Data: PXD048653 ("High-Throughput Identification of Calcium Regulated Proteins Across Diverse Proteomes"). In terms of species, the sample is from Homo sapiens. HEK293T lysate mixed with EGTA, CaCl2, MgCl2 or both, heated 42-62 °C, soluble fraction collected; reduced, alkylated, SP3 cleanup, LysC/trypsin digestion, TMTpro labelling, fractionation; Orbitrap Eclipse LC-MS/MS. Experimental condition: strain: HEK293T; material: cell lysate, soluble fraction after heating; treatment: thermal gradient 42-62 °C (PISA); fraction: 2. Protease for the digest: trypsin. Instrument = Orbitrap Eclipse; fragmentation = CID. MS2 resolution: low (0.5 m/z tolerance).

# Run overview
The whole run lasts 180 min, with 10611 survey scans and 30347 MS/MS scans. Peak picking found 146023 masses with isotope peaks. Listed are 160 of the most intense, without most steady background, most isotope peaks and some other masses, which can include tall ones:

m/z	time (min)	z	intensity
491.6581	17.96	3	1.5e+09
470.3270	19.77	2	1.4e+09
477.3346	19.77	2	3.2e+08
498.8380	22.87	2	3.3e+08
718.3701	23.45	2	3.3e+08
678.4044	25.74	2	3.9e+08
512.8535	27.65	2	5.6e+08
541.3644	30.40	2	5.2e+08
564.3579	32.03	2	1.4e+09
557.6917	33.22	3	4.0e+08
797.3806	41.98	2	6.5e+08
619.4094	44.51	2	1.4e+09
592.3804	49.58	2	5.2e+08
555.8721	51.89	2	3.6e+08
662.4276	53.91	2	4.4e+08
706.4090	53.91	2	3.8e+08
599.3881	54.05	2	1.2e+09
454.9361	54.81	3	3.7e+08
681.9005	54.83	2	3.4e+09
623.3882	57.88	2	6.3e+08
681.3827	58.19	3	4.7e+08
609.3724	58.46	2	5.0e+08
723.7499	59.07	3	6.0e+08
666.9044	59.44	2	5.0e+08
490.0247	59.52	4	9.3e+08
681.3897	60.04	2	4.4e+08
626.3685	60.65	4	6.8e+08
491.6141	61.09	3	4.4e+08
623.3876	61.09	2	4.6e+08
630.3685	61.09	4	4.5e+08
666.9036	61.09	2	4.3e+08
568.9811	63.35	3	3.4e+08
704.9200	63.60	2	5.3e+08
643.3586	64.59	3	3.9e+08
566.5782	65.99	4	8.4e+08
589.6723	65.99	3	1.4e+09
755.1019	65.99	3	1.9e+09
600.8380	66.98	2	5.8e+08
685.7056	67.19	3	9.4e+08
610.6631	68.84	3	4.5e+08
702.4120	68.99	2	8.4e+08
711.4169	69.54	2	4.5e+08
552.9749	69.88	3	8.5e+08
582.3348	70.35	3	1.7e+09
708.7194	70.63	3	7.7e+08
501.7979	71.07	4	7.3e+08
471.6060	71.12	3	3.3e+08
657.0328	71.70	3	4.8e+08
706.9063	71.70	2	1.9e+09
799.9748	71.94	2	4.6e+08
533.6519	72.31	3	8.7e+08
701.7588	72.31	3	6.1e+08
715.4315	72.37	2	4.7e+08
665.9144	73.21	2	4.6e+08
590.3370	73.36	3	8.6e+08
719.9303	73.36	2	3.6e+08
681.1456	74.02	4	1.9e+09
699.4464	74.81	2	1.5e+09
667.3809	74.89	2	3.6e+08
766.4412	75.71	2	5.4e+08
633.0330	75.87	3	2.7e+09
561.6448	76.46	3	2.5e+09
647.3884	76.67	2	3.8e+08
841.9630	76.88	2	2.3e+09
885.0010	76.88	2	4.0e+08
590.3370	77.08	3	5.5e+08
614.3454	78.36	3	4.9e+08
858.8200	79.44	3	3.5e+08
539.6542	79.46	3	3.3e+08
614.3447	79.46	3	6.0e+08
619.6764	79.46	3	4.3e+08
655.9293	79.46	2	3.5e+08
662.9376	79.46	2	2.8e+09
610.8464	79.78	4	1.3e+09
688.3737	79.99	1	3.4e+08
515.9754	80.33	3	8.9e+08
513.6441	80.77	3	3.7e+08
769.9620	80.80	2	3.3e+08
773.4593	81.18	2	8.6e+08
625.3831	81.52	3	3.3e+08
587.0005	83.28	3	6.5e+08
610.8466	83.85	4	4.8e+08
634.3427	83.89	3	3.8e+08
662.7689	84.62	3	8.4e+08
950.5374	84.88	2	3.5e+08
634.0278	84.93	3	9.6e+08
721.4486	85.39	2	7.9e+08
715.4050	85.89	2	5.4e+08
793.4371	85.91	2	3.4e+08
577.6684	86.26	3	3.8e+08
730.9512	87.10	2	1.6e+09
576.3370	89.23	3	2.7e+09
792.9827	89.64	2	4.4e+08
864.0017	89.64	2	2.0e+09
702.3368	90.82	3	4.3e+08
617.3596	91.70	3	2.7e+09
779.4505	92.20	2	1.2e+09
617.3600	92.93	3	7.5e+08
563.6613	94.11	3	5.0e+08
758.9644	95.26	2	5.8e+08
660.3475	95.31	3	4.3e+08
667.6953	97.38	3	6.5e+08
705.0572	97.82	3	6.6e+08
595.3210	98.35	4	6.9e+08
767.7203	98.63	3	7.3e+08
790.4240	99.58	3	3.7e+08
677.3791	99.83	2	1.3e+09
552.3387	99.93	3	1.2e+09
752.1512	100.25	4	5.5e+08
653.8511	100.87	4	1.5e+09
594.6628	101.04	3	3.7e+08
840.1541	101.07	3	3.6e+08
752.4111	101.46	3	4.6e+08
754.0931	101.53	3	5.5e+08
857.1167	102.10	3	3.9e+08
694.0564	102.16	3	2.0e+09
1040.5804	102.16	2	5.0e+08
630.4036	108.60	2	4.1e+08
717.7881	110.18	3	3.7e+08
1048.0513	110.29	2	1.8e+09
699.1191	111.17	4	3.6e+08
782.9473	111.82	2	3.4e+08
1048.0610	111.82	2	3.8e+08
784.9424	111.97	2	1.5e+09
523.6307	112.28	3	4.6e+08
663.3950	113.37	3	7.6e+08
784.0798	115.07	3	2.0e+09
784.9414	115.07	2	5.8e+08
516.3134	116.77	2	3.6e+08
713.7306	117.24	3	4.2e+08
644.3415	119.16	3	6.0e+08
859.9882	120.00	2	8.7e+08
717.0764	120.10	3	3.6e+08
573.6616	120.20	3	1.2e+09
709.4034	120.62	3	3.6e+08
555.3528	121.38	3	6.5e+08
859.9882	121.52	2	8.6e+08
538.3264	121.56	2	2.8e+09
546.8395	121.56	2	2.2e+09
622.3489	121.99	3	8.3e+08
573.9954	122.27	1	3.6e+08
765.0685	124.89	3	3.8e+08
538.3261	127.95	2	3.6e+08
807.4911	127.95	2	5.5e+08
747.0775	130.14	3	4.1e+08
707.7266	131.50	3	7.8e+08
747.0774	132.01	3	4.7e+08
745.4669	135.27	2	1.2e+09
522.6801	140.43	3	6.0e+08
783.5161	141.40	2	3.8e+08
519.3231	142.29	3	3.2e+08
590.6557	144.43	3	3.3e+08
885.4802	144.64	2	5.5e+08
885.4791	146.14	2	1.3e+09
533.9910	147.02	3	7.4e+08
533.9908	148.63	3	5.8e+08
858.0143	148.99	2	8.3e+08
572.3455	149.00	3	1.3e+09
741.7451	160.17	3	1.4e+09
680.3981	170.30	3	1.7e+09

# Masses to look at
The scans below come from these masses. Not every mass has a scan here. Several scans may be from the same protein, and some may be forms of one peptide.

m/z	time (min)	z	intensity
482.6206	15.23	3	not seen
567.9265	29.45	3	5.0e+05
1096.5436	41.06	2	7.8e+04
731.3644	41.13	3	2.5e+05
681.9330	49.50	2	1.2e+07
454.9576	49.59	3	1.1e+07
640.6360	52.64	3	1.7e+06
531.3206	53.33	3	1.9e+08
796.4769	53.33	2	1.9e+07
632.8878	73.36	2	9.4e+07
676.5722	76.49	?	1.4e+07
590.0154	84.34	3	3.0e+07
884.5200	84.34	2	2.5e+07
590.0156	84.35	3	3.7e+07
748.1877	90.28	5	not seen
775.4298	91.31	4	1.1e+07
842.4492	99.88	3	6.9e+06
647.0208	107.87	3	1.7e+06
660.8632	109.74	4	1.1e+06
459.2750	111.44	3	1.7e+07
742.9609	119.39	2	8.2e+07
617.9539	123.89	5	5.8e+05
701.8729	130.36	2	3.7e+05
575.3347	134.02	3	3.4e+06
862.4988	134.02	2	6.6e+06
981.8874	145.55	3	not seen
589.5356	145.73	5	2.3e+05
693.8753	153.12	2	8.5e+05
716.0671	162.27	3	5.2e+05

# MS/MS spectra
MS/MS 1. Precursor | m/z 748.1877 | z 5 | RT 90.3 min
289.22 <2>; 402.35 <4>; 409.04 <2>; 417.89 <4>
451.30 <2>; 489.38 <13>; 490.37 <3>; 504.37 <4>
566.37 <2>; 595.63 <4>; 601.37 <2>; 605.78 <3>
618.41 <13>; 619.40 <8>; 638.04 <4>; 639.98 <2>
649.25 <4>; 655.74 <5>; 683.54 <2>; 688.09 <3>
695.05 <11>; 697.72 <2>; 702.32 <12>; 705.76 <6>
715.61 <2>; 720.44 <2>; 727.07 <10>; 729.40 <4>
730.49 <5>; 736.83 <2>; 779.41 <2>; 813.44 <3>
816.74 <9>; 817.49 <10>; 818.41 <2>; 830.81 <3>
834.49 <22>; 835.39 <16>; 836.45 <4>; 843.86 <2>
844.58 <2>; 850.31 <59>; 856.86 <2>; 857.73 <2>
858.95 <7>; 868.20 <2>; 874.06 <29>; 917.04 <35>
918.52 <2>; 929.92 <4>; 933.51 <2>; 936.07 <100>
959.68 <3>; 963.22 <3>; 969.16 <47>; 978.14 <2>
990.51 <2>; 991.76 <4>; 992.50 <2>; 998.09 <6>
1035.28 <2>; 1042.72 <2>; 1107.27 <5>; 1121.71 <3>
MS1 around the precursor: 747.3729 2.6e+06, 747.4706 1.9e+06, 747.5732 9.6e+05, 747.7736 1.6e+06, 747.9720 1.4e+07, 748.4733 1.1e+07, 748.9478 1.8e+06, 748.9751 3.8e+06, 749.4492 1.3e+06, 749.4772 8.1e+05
Ranked matches:
1. (tmtpro)-K(tmtpro)LTEESLTSDAANDNHIVAEGVSEESLNR	confident
Protein: Tetratricopeptide repeat protein 39C (TTC39C, Q8N584)
Explained peaks: y2+ at 289.22, y3+ at 402.35, y4+ at 489.38, y4+ 13C at 490.37, y5+ at 618.41, y13++ at 702.32, y6-H2O+ at 729.40, y7-NH3+ at 817.49, y7-NH3+ 13C at 818.41, y7+ at 834.49, y8+ at 933.51, y9+ at 990.51

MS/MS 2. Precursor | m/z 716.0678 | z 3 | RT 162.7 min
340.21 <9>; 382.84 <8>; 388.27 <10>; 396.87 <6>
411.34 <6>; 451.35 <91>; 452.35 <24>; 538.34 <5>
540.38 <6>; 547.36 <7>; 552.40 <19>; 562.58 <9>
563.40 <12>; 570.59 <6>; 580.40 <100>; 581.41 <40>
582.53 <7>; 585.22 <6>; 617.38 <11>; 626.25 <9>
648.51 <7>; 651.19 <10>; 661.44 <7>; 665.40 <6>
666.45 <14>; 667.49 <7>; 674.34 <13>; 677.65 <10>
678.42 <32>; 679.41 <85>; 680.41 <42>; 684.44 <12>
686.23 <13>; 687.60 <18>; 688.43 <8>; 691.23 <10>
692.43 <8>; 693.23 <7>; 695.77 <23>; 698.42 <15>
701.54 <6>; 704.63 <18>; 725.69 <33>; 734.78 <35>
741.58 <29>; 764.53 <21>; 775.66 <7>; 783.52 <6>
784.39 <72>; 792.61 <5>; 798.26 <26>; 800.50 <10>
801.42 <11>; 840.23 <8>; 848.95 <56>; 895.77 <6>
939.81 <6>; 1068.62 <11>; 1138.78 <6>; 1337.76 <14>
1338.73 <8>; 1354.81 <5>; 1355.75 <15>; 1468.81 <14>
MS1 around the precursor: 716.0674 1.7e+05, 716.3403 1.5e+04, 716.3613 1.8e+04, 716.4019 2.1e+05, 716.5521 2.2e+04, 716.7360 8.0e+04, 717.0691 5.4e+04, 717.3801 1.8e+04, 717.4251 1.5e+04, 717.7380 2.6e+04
Ranked matches:
1. WLLLC(cam)NPGLADTIVEK(tmtpro)	confident
Protein: Glycogen phosphorylase, brain form (PYGB, P11216)
Explained peaks: y3++ at 340.21, y4++ at 396.87, y1+ at 451.35, y1+ 13C at 452.35, y7++ at 540.38, y2-NH3+ at 563.40, y2+ at 580.40, y2+ 13C at 581.41, y3-H2O+ at 661.44, y10++ at 674.34, b12++ at 677.65, y3+ at 679.41, y3+ 13C at 680.41, b5+ at 686.23, b13-H2O++ at 725.69, b13++ at 734.78, b6-NH3+ at 783.52, b14++ at 784.39, y4+ at 792.61, b6+ at 800.50, b10+ at 1138.78, b12+ at 1354.81

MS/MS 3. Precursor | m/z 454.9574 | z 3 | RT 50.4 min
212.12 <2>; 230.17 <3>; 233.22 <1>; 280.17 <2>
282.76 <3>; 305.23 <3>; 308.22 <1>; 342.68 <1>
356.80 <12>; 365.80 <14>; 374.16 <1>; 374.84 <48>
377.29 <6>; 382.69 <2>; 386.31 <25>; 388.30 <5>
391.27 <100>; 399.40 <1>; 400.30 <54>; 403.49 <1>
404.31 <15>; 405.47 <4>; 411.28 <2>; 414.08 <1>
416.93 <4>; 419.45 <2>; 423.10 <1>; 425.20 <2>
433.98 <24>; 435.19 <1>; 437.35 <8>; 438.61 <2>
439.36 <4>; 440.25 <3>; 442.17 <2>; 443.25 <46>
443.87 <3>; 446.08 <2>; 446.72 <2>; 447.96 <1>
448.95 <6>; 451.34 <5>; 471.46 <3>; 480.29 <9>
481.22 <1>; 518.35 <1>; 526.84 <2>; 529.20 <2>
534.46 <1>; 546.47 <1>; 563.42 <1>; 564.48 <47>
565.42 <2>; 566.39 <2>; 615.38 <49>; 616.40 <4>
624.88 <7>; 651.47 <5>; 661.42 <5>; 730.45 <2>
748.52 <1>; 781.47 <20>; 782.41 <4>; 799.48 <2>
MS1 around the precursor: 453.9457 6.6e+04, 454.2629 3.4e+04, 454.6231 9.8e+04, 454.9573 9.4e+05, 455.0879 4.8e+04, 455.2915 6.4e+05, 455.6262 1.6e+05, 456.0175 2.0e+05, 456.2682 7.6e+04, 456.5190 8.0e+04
Ranked matches:
1. (tmtpro)-VPNPSLK(tmtpro)	confident
Protein: Mapk-regulated corepressor-interacting protein 1 (MCRIP1, C9JLW8)
Explained peaks: y2++ at 282.76, b4++ at 356.80, y4-H2O++ at 365.80, y4++ at 374.84, b5-H2O++ at 391.27, b5++ at 400.30, b1+ at 404.31, b1+ 13C at 405.47, y1+ at 451.34, y6++ at 480.29, y2+ at 564.48, y2+ 13C at 565.42, b3+ at 615.38, b3+ 13C at 616.40, y3+ at 651.47, b5-H2O+ at 781.47, b5-H2O+ 13C at 782.41

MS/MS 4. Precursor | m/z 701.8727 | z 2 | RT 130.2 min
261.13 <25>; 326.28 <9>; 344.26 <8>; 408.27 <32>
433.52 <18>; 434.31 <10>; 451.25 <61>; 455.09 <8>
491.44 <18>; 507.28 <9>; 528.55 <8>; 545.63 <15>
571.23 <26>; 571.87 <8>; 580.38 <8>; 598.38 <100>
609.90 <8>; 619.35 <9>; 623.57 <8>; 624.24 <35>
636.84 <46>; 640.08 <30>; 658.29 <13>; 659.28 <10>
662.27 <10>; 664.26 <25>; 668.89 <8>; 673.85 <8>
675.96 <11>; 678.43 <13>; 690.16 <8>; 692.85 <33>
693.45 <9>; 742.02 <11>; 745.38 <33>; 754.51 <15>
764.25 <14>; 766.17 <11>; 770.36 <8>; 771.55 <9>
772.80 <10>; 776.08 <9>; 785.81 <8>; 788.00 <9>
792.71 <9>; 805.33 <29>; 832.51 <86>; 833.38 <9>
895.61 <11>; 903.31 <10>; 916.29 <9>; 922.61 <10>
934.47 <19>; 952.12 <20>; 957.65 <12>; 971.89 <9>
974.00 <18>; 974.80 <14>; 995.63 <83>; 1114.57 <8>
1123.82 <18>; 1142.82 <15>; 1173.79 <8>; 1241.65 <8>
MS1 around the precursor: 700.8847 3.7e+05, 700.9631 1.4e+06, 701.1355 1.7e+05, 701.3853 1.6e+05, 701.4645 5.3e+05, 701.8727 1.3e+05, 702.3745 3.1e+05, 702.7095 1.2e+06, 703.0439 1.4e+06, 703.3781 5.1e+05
Ranked matches:
1. M(ox)LFYSFFK(tmtpro)	confident
Protein: U6 snRNA-associated Sm-like protein LSm2 (LSM2, Q9Y333)
Explained peaks: b2+ at 261.13, b3+ at 408.27, y1+ at 451.25, b4+ at 571.23, y6++ at 571.87, y2-H2O+ at 580.38, y2+ at 598.38, b5+ at 658.29, p-H2O++ at 692.85, y3+ at 745.38, b6+ at 805.33, y4+ at 832.51, y4+ 13C at 833.38, b7-H2O+ at 934.47, y5+ at 995.63, y6+ at 1142.82

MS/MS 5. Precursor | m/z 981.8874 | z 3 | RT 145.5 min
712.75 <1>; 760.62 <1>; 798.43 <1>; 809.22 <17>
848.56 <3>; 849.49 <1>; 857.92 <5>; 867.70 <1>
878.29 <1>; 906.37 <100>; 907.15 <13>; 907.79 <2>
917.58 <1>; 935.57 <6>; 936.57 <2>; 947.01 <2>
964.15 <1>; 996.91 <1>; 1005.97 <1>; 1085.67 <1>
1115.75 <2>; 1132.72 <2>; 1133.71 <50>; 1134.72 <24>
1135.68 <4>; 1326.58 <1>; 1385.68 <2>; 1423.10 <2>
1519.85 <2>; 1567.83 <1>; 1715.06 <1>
Ranked matches:
1. (tmtpro)-TPVFVSPTPPPPPPPLPSALSTSSLR	fairly confident
Protein: Actin-binding protein WASF1 (WASF1, Q92558)
Explained peaks: y16++ at 809.22, b5+ at 848.56, b5+ 13C at 849.49, y17++ at 857.92, y18++ at 906.37, b6+ at 935.57, b6+ 13C at 936.57, b8-H2O+ at 1115.75, b8+ at 1133.71, b8+ 13C at 1134.72, y15+ at 1519.85

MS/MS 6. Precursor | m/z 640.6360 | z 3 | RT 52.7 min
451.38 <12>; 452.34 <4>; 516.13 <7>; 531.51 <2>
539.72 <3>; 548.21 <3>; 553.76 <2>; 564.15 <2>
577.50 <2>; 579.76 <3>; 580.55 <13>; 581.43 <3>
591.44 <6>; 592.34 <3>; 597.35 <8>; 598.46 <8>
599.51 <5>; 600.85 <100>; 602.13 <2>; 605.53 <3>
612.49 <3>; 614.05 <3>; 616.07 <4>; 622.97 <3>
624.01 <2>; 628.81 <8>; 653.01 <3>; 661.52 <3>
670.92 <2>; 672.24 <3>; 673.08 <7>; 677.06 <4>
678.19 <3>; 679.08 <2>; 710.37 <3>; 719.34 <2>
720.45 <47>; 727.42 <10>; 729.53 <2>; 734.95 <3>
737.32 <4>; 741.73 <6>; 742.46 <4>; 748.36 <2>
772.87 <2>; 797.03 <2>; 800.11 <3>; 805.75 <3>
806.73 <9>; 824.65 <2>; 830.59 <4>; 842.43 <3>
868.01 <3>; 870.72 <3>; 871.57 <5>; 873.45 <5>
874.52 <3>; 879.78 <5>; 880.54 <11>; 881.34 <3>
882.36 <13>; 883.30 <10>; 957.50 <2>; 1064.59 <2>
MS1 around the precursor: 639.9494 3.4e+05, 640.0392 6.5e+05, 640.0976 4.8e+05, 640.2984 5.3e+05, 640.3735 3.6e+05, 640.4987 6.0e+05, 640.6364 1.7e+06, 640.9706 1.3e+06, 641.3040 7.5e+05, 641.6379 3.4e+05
Ranked matches:
1. (tmtpro)-GGWDSRDDFNSGFR	confident
Protein: Eukaryotic translation initiation factor 4H (EIF4H, Q15056)
Explained peaks: y5+ at 580.55, y5+ 13C at 581.43, b8++ at 597.35, y10++ at 600.85, b3+ at 605.53, b4+ at 720.45, y6+ at 727.42, y7+ at 842.43, y8+ at 957.50

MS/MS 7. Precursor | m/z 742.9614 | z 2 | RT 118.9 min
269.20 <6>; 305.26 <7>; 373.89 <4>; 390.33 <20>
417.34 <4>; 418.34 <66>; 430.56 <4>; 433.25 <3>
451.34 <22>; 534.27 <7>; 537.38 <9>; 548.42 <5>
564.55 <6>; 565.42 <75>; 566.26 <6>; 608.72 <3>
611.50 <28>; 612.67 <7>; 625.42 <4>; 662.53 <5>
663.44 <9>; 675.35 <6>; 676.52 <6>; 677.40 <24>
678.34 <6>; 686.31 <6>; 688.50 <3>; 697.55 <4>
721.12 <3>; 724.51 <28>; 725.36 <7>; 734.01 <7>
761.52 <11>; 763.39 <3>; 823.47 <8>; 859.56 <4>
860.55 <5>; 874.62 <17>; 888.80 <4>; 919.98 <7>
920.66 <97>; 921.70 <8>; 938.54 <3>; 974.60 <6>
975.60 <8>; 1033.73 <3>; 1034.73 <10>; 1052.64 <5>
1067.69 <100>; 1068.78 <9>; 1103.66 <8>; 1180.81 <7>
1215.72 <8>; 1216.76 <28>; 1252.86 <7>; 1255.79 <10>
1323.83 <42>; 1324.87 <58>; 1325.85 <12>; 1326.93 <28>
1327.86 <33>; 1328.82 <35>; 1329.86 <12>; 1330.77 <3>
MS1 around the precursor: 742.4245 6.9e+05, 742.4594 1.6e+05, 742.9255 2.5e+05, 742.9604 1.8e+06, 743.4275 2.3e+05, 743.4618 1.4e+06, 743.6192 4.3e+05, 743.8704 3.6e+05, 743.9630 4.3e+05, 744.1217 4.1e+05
Ranked matches:
1. (tmtpro)-FLPVIC(cam)K(tmtpro)	leaning
2. (tmtpro)-LFPVIC(cam)K(tmtpro)	doubtful
These differ by one swap of neighbours.
Protein: Nuclear factor of activated T-cells, cytoplasmic 4 (NFATC4, Q14934), if the peptide is right
Explained peaks under the best match: y1+ at 451.34, a2+ at 537.38, b2-NH3+ at 548.42, b2+ at 565.42, b2+ 13C at 566.26, y2+ at 611.50, y2+ 13C at 612.67, b3+ at 662.53, y3+ at 724.51, y3+ 13C at 725.36, p-H2O++ at 734.01, b4+ at 761.52, y4+ at 823.47, b5+ at 874.62, y5+ at 920.66, y5+ 13C at 921.70, y6+ at 1033.73, b6+ at 1034.73

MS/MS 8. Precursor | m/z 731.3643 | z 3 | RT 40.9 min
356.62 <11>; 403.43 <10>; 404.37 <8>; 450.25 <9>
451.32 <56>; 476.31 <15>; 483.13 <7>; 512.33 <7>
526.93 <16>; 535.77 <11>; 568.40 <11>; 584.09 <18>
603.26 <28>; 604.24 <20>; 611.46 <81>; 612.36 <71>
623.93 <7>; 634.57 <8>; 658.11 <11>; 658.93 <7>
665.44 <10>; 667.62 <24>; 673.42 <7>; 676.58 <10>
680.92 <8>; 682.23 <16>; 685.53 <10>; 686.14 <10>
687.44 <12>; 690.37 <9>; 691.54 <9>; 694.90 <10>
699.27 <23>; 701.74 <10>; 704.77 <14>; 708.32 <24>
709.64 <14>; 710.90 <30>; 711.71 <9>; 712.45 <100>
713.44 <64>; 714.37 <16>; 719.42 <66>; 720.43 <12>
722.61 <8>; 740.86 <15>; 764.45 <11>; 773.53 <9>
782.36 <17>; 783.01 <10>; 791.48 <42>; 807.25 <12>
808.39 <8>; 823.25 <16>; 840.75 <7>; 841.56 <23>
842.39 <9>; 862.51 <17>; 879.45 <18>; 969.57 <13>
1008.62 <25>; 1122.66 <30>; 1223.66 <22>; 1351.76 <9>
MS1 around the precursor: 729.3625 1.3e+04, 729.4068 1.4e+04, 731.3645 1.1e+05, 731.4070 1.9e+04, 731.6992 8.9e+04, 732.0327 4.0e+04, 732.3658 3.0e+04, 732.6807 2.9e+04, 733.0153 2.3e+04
Ranked matches:
1. (tmtpro)-VSIC(cam)DENTQETC(cam)K(tmtpro)	confident
Protein: DNA helicase B (HELB, Q8NG08)
Explained peaks: y1+ at 451.32, y6++ at 535.77, y2+ at 611.46, b9-H2O++ at 667.62, b9++ at 676.58, y3+ at 712.45, b10++ at 740.86, b4+ at 764.45, b11++ at 791.48, y4+ at 841.56, y4+ 13C at 842.39, b12-H2O++ or b5-NH3+ at 862.51, b5+ at 879.45, y5+ at 969.57, b6+ at 1008.62, b7+ at 1122.66, b8+ at 1223.66, b9+ at 1351.76

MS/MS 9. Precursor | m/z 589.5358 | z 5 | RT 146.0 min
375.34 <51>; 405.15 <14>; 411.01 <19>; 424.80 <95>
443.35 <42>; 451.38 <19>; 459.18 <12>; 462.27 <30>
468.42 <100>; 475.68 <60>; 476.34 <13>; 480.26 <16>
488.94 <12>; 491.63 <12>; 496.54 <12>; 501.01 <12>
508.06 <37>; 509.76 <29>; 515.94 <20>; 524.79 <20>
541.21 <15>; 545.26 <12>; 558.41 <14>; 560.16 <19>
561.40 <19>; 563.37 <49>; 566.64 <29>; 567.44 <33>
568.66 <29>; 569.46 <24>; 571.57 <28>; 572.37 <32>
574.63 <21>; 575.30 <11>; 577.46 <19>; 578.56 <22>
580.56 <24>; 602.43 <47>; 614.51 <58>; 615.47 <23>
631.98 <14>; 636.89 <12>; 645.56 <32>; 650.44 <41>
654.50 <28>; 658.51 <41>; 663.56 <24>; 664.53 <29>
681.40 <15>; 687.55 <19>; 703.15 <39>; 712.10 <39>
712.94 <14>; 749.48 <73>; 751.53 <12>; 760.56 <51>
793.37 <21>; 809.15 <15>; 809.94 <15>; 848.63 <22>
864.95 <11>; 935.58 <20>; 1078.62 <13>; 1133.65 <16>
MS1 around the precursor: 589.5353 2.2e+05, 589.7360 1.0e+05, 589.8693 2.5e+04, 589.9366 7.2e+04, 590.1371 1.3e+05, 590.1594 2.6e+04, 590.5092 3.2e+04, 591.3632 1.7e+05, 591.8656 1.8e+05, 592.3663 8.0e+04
The same neutral mass as scan 5, at another charge and at about the same time. Shared peaks include that scan's b6+, b8+ and y16++.
Ranked matches:
1. (tmtpro)-TPVFVSPTPPPPPPPLPSALSTSSLR	confident
Protein: Actin-binding protein WASF1 (WASF1, Q92558)
Explained peaks: y3+ at 375.34, y4+ at 462.27, y5+ at 563.37, b3+ at 602.43, y6+ at 650.44, y13++ at 663.56, y14++ at 712.10, b4+ at 749.48, y15++ at 760.56, y16++ at 809.15, b5+ or y17-H2O++ at 848.63, b6+ at 935.58, b8+ at 1133.65

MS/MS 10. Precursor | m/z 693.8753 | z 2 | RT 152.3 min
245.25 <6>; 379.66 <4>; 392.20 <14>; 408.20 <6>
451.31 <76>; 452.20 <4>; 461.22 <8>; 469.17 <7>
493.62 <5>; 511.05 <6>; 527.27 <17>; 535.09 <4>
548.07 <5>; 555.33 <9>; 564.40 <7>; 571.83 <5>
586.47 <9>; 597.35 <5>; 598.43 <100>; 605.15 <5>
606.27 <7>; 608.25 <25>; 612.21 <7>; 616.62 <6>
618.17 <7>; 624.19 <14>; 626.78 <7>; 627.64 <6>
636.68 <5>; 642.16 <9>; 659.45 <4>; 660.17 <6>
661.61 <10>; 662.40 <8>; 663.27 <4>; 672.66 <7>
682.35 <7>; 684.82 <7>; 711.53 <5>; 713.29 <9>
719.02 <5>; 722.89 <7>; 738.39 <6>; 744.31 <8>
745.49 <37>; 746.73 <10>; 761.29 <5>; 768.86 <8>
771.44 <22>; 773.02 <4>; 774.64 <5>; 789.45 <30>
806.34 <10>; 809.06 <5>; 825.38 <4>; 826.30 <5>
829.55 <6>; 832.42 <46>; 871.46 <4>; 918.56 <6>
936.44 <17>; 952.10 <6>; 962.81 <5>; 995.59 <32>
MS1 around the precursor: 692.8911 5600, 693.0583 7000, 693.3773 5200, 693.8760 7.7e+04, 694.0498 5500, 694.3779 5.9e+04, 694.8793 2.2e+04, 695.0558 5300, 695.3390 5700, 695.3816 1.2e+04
Compared with scan 4, this peptide measures about 15.99 Da lighter. The peaks in common include scan 4's y1+, y2+, y3+, y4+, y5+ and y6++. Moved by the same mass: scan 4's b2+ to 245.25, b3+ to 392.20, b4+ to 555.33, b6+ to 789.45.
Ranked matches:
1. MLFYSFFK(tmtpro)	confident
Protein: U6 snRNA-associated Sm-like protein LSm2 (LSM2, Q9Y333)
Explained peaks: b2+ at 245.25, b3+ at 392.20, y1+ at 451.31, y1+ 13C at 452.20, a4+ at 527.27, b4+ at 555.33, y6++ at 571.83, y2+ at 598.43, y3+ at 745.49, b6-H2O+ at 771.44, b6+ at 789.45, y4+ at 832.42, b7+ at 936.44, y5+ at 995.59

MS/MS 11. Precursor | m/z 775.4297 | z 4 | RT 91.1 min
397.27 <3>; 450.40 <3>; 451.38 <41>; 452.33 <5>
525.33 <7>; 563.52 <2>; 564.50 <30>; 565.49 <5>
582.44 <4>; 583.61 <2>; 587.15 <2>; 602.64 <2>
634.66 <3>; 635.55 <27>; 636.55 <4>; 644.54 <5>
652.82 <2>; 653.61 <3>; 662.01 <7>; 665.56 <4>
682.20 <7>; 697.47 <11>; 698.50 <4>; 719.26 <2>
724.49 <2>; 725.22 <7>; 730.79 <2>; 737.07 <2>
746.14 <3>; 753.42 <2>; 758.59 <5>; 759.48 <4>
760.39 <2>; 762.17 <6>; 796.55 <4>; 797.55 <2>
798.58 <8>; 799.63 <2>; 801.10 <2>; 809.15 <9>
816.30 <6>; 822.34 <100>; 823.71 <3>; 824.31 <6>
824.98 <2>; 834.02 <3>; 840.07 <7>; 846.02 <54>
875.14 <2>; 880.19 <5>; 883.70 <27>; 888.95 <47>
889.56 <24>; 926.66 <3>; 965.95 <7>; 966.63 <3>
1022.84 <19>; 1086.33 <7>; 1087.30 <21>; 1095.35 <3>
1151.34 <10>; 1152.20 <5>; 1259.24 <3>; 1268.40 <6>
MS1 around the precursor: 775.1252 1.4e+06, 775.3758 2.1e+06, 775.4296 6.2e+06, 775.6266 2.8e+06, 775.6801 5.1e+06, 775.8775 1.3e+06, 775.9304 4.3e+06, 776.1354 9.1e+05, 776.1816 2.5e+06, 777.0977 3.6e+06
Ranked matches:
1. (tmtpro)-K(tmtpro)QITSYGETC(cam)PGLEQYAIK(tmtpro)	confident
Protein: T-complex protein 1 subunit theta (CCT8, P50990)
Explained peaks: y1+ at 451.38, y1+ 13C at 452.33, y2+ at 564.50, y2+ 13C at 565.49, y3+ at 635.55, y3+ 13C at 636.55, y9++ at 662.01, y4+ at 798.58, y4+ 13C at 799.63, b9++ at 809.15, b10++ at 888.95, y5+ at 926.66, b13++ at 1022.84, b14++ at 1087.30, b15++ at 1151.34, b17++ at 1268.40

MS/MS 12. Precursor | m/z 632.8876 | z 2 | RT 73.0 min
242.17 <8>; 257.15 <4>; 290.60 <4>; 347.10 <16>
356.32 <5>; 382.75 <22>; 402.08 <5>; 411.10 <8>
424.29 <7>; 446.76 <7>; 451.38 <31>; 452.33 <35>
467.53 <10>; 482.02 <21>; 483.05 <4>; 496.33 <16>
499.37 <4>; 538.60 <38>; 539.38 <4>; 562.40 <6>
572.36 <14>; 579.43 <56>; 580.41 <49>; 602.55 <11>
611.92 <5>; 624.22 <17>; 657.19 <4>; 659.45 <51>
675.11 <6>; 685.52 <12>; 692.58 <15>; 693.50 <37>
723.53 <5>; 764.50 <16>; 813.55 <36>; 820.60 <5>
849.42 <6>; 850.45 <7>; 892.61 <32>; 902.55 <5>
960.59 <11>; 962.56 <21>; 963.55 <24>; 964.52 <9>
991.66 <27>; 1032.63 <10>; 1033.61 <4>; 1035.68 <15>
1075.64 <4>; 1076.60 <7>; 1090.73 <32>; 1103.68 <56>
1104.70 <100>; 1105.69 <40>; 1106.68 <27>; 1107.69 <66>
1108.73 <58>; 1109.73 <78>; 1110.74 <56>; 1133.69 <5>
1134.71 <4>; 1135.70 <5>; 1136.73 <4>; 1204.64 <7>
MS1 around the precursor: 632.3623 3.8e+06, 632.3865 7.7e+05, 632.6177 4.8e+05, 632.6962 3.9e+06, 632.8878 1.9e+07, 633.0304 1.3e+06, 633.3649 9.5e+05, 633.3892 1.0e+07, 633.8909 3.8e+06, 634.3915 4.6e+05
Ranked matches:
1. (tmtpro)-FQIAQVVR	confident
Protein: 7-methylguanosine phosphate-specific 5'-nucleotidase (NT5C3B, Q969T7)
Explained peaks: y2-NH3+ at 257.15, y3-NH3+ at 356.32, a1+ at 424.29, b1+ at 452.33, b2-H2O+ at 562.40, y5+ at 572.36, p-H2O++ at 624.22, y6+ at 685.52, b3+ at 693.50, b4+ at 764.50, y7+ at 813.55, b5+ at 892.61, b6+ at 991.66, b7+ at 1090.73

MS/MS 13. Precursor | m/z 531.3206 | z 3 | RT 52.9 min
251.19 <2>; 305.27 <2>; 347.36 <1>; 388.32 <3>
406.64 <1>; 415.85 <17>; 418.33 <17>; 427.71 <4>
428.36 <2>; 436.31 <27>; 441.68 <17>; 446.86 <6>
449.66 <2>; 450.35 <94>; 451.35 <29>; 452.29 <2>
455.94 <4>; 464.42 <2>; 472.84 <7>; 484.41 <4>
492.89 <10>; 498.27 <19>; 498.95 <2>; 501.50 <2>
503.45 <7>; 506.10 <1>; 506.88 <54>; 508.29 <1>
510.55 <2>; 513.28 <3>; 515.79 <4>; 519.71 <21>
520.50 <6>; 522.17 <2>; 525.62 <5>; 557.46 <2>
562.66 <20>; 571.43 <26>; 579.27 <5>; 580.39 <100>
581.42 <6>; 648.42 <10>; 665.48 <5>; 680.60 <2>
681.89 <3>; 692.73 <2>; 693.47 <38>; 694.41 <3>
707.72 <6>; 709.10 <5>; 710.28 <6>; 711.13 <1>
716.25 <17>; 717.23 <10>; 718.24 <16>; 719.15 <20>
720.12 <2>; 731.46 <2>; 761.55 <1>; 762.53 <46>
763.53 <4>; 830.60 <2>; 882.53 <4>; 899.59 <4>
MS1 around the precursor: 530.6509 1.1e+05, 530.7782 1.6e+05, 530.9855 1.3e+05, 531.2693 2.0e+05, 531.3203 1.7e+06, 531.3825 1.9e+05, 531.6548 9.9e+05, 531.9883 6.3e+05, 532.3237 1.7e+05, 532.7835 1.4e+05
Ranked matches:
1. (tmtpro)-MVINHLEK(tmtpro)	confident
Protein: T-complex protein 1 subunit theta (CCT8, P50990)
Explained peaks: y4++ at 415.85, b1+ at 436.31, b5++ at 450.35, y1+ at 451.35, y1+ 13C at 452.29, y5++ at 472.84, b6-NH3++ or b6-H2O++ at 498.27, b6++ at 506.88, b7++ at 571.43, y2+ at 580.39, y2+ 13C at 581.42, b3+ at 648.42, y3+ at 693.47, y3+ 13C at 694.41, b4+ at 762.53, b4+ 13C at 763.53, b5-NH3+ at 882.53, b5+ at 899.59

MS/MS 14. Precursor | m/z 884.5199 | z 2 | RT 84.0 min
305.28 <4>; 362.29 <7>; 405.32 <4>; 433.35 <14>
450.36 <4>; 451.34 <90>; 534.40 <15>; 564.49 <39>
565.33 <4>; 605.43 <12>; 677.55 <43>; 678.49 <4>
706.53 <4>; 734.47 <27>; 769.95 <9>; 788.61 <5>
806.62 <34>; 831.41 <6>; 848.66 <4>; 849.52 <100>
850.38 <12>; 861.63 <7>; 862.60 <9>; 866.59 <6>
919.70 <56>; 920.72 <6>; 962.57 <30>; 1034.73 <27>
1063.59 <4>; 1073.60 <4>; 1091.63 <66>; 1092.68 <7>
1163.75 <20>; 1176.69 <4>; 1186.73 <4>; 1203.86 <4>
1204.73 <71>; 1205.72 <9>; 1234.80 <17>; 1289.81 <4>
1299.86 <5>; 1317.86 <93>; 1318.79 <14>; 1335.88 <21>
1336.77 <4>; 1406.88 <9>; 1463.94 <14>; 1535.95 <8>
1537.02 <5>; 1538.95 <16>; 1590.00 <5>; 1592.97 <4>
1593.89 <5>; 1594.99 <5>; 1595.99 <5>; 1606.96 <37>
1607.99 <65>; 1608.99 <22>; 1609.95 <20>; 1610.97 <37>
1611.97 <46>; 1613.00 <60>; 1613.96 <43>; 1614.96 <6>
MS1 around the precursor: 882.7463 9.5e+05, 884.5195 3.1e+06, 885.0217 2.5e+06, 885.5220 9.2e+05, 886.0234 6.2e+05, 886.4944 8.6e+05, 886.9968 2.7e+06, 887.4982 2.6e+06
Ranked matches:
1. (tmtpro)-ESDVVQELLK(tmtpro)	fairly confident
Protein: Ubiquitin carboxyl-terminal hydrolase 36 (USP36, Q9P275)
Explained peaks: y1-H2O+ at 433.35, y1+ at 451.34, y2+ at 564.49, y2+ 13C at 565.33, y3+ at 677.55, y3+ 13C at 678.49, y4-H2O+ at 788.61, y4+ at 806.62, b6+ at 962.57, a7+ at 1063.59, b7-H2O+ at 1073.60, b7+ at 1091.63, b7+ 13C at 1092.68, a8+ at 1176.69, b8-H2O+ at 1186.73, b8+ at 1204.73, b8+ 13C at 1205.72, a9+ at 1289.81, b9-H2O+ at 1299.86, b9+ at 1317.86, b9+ 13C at 1318.79

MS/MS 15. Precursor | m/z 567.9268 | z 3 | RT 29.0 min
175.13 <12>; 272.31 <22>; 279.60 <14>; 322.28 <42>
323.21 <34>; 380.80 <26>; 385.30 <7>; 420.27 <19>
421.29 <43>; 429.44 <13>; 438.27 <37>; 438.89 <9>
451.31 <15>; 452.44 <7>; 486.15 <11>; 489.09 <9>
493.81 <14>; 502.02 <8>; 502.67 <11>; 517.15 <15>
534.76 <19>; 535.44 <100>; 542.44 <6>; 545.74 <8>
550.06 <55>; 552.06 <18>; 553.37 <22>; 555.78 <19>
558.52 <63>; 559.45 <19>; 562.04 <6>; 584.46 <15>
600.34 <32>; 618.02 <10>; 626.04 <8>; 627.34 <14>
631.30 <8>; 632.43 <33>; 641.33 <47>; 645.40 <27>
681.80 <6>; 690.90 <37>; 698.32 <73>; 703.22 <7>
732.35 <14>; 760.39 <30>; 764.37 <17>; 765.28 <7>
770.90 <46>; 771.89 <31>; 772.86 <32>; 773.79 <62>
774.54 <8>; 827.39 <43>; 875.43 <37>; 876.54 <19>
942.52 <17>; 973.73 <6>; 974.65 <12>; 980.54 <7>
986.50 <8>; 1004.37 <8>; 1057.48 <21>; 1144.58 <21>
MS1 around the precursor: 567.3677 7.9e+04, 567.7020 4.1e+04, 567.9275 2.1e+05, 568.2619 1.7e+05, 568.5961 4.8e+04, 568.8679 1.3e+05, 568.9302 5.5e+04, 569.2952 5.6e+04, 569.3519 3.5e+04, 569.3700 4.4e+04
Ranked matches:
1. (tmtpro)-DDYEDDSHVFR	confident
Protein: Intracellular hyaluronan-binding protein 4 (HABP4, Q5JVS0)
Explained peaks: y1+ at 175.13, y2+ at 322.28, y6++ at 380.80, b1+ at 420.27, y3+ at 421.29, y7-H2O++ at 429.44, y7++ at 438.27, y8-H2O++ at 493.81, y8++ at 502.67, b2+ at 535.44, y4+ at 558.52, y4+ 13C at 559.45, p-H2O+++ at 562.04, y9++ at 584.46, y5-H2O+ at 627.34, b8-H2O++ at 632.43, b8++ at 641.33, y5+ at 645.40, b9-H2O++ at 681.80, b9++ at 690.90, b3+ at 698.32, y6+ at 760.39, b10++ at 764.37, b4+ at 827.39, y7+ at 875.43, y7+ 13C at 876.54, b5+ at 942.52, y8-H2O+ at 986.50, y8+ at 1004.37, b6+ at 1057.48, b7+ at 1144.58

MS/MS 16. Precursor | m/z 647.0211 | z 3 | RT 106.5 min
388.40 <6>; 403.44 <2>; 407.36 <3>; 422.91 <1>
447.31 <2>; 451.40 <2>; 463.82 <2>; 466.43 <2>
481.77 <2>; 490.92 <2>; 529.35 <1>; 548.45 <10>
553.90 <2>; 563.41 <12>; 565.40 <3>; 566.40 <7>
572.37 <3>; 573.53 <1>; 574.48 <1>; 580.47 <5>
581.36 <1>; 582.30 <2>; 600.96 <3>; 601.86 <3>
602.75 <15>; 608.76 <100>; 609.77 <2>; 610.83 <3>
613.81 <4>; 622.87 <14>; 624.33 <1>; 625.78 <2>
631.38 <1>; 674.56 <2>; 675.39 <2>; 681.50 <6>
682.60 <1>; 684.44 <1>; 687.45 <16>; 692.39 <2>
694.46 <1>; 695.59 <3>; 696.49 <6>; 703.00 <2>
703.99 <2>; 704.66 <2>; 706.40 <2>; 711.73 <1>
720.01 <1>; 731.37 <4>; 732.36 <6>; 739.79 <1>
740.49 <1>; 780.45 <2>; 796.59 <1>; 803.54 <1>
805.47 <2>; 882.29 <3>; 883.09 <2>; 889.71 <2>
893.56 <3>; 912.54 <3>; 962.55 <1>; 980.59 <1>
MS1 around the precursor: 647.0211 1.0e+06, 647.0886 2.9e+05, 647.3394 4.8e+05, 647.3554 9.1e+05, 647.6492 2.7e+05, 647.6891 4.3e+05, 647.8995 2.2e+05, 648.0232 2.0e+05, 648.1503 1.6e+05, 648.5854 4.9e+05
Ranked matches:
1. (tmtpro)-C(cam)SDIISYTFK(tmtpro)P	fairly confident
Protein: Gem-associated protein 7 (GEMIN7, Q9H840)
Explained peaks: b6++ at 490.92, y2+ at 548.45, b7-H2O++ at 563.41, y7++ at 580.47, b8++ at 622.87, b9-H2O++ at 687.45, y3+ at 695.59, b9++ at 696.49, b5+ at 893.56, b10++ at 912.54

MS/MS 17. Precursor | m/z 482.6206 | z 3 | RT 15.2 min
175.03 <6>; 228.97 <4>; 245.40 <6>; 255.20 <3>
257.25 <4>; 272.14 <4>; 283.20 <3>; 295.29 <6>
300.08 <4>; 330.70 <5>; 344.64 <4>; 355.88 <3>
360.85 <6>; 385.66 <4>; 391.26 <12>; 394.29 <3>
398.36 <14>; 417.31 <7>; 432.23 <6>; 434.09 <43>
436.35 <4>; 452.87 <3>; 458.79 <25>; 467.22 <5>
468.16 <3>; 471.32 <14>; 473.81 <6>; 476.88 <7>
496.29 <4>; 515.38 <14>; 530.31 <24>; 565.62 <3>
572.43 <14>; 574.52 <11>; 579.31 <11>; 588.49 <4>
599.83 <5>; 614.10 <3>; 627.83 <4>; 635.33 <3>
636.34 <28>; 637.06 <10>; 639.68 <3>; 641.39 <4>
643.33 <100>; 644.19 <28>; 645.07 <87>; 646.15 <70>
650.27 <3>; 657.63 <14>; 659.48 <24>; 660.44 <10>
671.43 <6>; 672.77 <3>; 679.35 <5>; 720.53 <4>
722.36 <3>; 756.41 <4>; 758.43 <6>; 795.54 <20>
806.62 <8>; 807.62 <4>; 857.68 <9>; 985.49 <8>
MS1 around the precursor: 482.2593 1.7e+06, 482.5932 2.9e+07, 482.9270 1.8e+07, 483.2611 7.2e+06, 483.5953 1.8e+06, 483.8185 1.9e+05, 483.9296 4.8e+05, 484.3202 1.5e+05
Ranked matches:
1. (tmtpro)-RQVVELQNR	confident
Protein: Protein Hook homolog 3 (HOOK3, Q86VS8)
Explained peaks: b4++ at 394.29, y3+ at 417.31, b5++ at 458.79, b6++ at 515.38, y4+ at 530.31, b2-NH3+ at 572.43, b7++ at 579.31, b8++ at 636.34, y5+ at 659.48, y6+ at 758.43, y7+ at 857.68, y8+ at 985.49

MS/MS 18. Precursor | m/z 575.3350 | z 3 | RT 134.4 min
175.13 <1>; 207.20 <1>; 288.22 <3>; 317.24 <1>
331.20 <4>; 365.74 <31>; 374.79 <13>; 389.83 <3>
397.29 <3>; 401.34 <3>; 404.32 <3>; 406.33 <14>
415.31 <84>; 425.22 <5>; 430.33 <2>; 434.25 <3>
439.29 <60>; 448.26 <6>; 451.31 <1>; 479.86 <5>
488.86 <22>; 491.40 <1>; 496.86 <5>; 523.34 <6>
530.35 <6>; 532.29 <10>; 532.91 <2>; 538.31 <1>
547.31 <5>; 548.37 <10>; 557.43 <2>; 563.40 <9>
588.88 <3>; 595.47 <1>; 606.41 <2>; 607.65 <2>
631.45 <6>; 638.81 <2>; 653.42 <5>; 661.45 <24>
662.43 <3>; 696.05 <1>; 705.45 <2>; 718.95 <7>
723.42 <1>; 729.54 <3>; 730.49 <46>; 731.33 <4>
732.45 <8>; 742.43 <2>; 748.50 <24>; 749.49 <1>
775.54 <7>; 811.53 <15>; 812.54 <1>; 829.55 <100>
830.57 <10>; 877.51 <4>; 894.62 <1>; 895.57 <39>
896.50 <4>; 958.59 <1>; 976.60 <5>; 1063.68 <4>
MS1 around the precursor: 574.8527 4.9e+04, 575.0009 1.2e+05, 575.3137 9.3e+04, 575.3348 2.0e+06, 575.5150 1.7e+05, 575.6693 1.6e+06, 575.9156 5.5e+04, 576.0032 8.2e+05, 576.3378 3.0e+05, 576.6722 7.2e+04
Ranked matches:
1. (tmtpro)-VSGISFPTTELLR	confident
Protein: Threonine--tRNA ligase, mitochondrial (TARS2, Q9BW92)
Explained peaks: y2+ at 288.22, b5++ at 374.79, y3+ at 401.34, b1+ at 404.32, y7-H2O++ at 406.33, y7++ at 415.31, b6-H2O++ at 439.29, b6++ at 448.26, y8-H2O++ at 479.86, y8++ at 488.86, b7++ at 496.86, y9-H2O++ at 523.34, y9++ at 532.29, b8++ at 547.31, b3+ at 548.37, y5+ at 631.45, b10-H2O++ at 653.42, b4+ at 661.45, b11++ at 718.95, b5-H2O+ at 730.49, b5-H2O+ 13C at 731.33, y6+ at 732.45, b5+ at 748.50, b5+ 13C at 749.49, b12++ at 775.54, y7-H2O+ at 811.53, y7-H2O+ 13C at 812.54, y7+ at 829.55, y7+ 13C at 830.57, b6-H2O+ at 877.51, b6+ at 895.57, b6+ 13C at 896.50, y8+ at 976.60, y9+ at 1063.68

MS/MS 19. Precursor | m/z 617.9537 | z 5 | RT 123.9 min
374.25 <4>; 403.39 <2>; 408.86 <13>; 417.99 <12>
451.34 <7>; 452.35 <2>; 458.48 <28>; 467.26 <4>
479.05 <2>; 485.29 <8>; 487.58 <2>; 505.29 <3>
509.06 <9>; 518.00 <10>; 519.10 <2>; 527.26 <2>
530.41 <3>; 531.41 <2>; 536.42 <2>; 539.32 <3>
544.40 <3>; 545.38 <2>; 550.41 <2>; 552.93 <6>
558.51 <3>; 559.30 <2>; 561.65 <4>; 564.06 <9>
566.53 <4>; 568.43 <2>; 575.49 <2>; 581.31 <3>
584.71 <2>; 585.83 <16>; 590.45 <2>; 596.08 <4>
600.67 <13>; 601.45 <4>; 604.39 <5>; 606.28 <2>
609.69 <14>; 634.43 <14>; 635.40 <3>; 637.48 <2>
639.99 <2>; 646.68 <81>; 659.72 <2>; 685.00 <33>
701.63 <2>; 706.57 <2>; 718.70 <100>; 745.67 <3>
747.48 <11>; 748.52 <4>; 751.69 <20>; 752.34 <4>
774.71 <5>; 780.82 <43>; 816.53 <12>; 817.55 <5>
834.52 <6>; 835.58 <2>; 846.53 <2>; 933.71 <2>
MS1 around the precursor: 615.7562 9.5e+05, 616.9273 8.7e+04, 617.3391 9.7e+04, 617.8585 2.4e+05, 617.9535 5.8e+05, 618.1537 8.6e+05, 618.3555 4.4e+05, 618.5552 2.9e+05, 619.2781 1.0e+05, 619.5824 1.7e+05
Ranked matches:
1. (tmtpro)-LTDISVTDPEK(tmtpro)YPHMLSVK(tmtpro)	fairly confident
Protein: U6 snRNA-associated Sm-like protein LSm2 (LSM2, Q9Y333)
Explained peaks: b5++ at 417.99, y1+ at 451.34, y1+ 13C at 452.35, b7++ at 518.00, b3+ at 634.43, b3+ 13C at 635.40, y11+++ at 646.68, y12+++ at 685.00, y13+++ at 718.70, b4+ at 747.48, b4+ 13C at 748.52, y14+++ at 751.69, y15+++ at 780.82, b5-H2O+ at 816.53, b5-H2O+ 13C at 817.55, b5+ at 834.52, b5+ 13C at 835.58

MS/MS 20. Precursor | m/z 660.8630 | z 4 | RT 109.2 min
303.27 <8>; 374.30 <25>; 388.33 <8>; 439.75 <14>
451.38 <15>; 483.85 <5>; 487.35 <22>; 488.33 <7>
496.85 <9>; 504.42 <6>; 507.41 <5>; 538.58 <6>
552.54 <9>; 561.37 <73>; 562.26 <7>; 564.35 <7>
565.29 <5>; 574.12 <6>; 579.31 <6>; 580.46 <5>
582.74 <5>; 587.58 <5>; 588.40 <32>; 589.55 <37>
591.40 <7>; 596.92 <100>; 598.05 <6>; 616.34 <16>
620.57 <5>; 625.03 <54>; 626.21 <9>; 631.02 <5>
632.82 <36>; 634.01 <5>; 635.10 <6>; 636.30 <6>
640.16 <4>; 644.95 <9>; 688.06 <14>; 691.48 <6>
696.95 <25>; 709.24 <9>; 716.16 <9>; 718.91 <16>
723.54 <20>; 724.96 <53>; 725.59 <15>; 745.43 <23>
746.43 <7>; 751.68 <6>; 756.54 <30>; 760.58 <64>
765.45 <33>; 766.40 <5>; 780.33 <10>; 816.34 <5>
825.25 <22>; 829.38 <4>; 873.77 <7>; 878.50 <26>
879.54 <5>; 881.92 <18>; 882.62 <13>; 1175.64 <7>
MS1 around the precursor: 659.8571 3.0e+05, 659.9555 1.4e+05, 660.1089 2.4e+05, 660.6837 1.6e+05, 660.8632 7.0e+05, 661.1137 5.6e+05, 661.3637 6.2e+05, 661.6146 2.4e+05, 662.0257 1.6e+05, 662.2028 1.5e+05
Ranked matches:
1. (tmtpro)-TTEELNEALSAK(tmtpro)EEIAQR	confident
Protein: Protein Hook homolog 3 (HOOK3, Q86VS8)
Explained peaks: y2+ at 303.27, y3+ at 374.30, b5++ at 439.75, y4+ at 487.35, y4+ 13C at 488.33, b6++ at 496.85, b2+ at 507.41, b7++ at 561.37, y13+++ at 588.40, y7++ at 589.55, b8++ at 596.92, y5+ at 616.34, y8++ at 625.03, b3+ at 636.30, b10-H2O++ at 688.06, b10++ at 696.95, y10-H2O++ at 716.16, b11-H2O++ at 723.54, y10++ at 724.96, y6+ at 745.43, y6+ 13C at 746.43, y11++ at 760.58, b4+ at 765.45, b4+ 13C at 766.40, y12++ at 825.25, b5+ at 878.50, b5+ 13C at 879.54, y13++ at 881.92, b8-NH3+ at 1175.64

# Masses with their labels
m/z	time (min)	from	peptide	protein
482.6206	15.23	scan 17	(tmtpro)-RQVVELQNR	HOOK3
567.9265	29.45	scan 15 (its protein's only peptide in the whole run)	(tmtpro)-DDYEDDSHVFR	HABP4 (rests on one peptide)
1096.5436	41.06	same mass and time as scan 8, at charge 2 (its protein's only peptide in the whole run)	(tmtpro)-VSIC(cam)DENTQETC(cam)K(tmtpro)	HELB (rests on one peptide)
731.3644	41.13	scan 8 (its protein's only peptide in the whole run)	(tmtpro)-VSIC(cam)DENTQETC(cam)K(tmtpro)	HELB (rests on one peptide)
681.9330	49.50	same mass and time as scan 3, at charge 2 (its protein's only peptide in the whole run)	(tmtpro)-VPNPSLK(tmtpro)	MCRIP1 (rests on one peptide)
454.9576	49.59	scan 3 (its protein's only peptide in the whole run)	(tmtpro)-VPNPSLK(tmtpro)	MCRIP1 (rests on one peptide)
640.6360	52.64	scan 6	(tmtpro)-GGWDSRDDFNSGFR	EIF4H
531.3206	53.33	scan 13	(tmtpro)-MVINHLEK(tmtpro)	CCT8
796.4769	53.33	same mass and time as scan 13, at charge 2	(tmtpro)-MVINHLEK(tmtpro)	CCT8
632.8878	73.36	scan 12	(tmtpro)-FQIAQVVR	NT5C3B
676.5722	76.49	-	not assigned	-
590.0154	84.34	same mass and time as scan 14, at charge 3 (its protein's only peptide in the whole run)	(tmtpro)-ESDVVQELLK(tmtpro)	USP36 (rests on one peptide)
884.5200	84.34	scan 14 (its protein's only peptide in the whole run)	(tmtpro)-ESDVVQELLK(tmtpro)	USP36 (rests on one peptide)
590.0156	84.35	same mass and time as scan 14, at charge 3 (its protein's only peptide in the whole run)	(tmtpro)-ESDVVQELLK(tmtpro)	USP36 (rests on one peptide)
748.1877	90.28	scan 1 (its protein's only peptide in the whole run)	(tmtpro)-K(tmtpro)LTEESLTSDAANDNHIVAEGVSEESLNR	TTC39C (rests on one peptide)
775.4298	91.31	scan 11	(tmtpro)-K(tmtpro)QITSYGETC(cam)PGLEQYAIK(tmtpro)	CCT8
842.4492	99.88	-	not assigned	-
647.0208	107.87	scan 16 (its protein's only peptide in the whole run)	(tmtpro)-C(cam)SDIISYTFK(tmtpro)P	GEMIN7 (rests on one peptide)
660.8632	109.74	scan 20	(tmtpro)-TTEELNEALSAK(tmtpro)EEIAQR	HOOK3
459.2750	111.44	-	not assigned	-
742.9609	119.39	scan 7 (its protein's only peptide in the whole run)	(tmtpro)-FLPVIC(cam)K(tmtpro) (uncertain)	NFATC4, if the peptide is right (rests on one peptide)
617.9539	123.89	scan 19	(tmtpro)-LTDISVTDPEK(tmtpro)YPHMLSVK(tmtpro)	LSM2
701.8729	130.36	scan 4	M(ox)LFYSFFK(tmtpro)	LSM2
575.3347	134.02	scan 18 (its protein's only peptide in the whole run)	(tmtpro)-VSGISFPTTELLR	TARS2 (rests on one peptide)
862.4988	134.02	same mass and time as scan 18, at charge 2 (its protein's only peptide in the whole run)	(tmtpro)-VSGISFPTTELLR	TARS2 (rests on one peptide)
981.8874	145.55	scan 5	(tmtpro)-TPVFVSPTPPPPPPPLPSALSTSSLR	WASF1
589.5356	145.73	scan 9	(tmtpro)-TPVFVSPTPPPPPPPLPSALSTSSLR	WASF1
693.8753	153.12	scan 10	MLFYSFFK(tmtpro)	LSM2
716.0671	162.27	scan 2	WLLLC(cam)NPGLADTIVEK(tmtpro)	PYGB

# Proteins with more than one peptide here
- Scans 4, 10 and 19: 2 peptides of U6 snRNA-associated Sm-like protein LSm2 (LSM2, Q9Y333). These scans cover residues 1-8 and 40-58 of its 95 residues.
- Scans 11 and 13: 2 peptides of T-complex protein 1 subunit theta (CCT8, P50990). These scans cover residues 55-62 and 421-439 of its 548 residues.
- Scans 17 and 20: 2 peptides of Protein Hook homolog 3 (HOOK3, Q86VS8). These scans cover residues 181-198 and 373-381 of its 718 residues.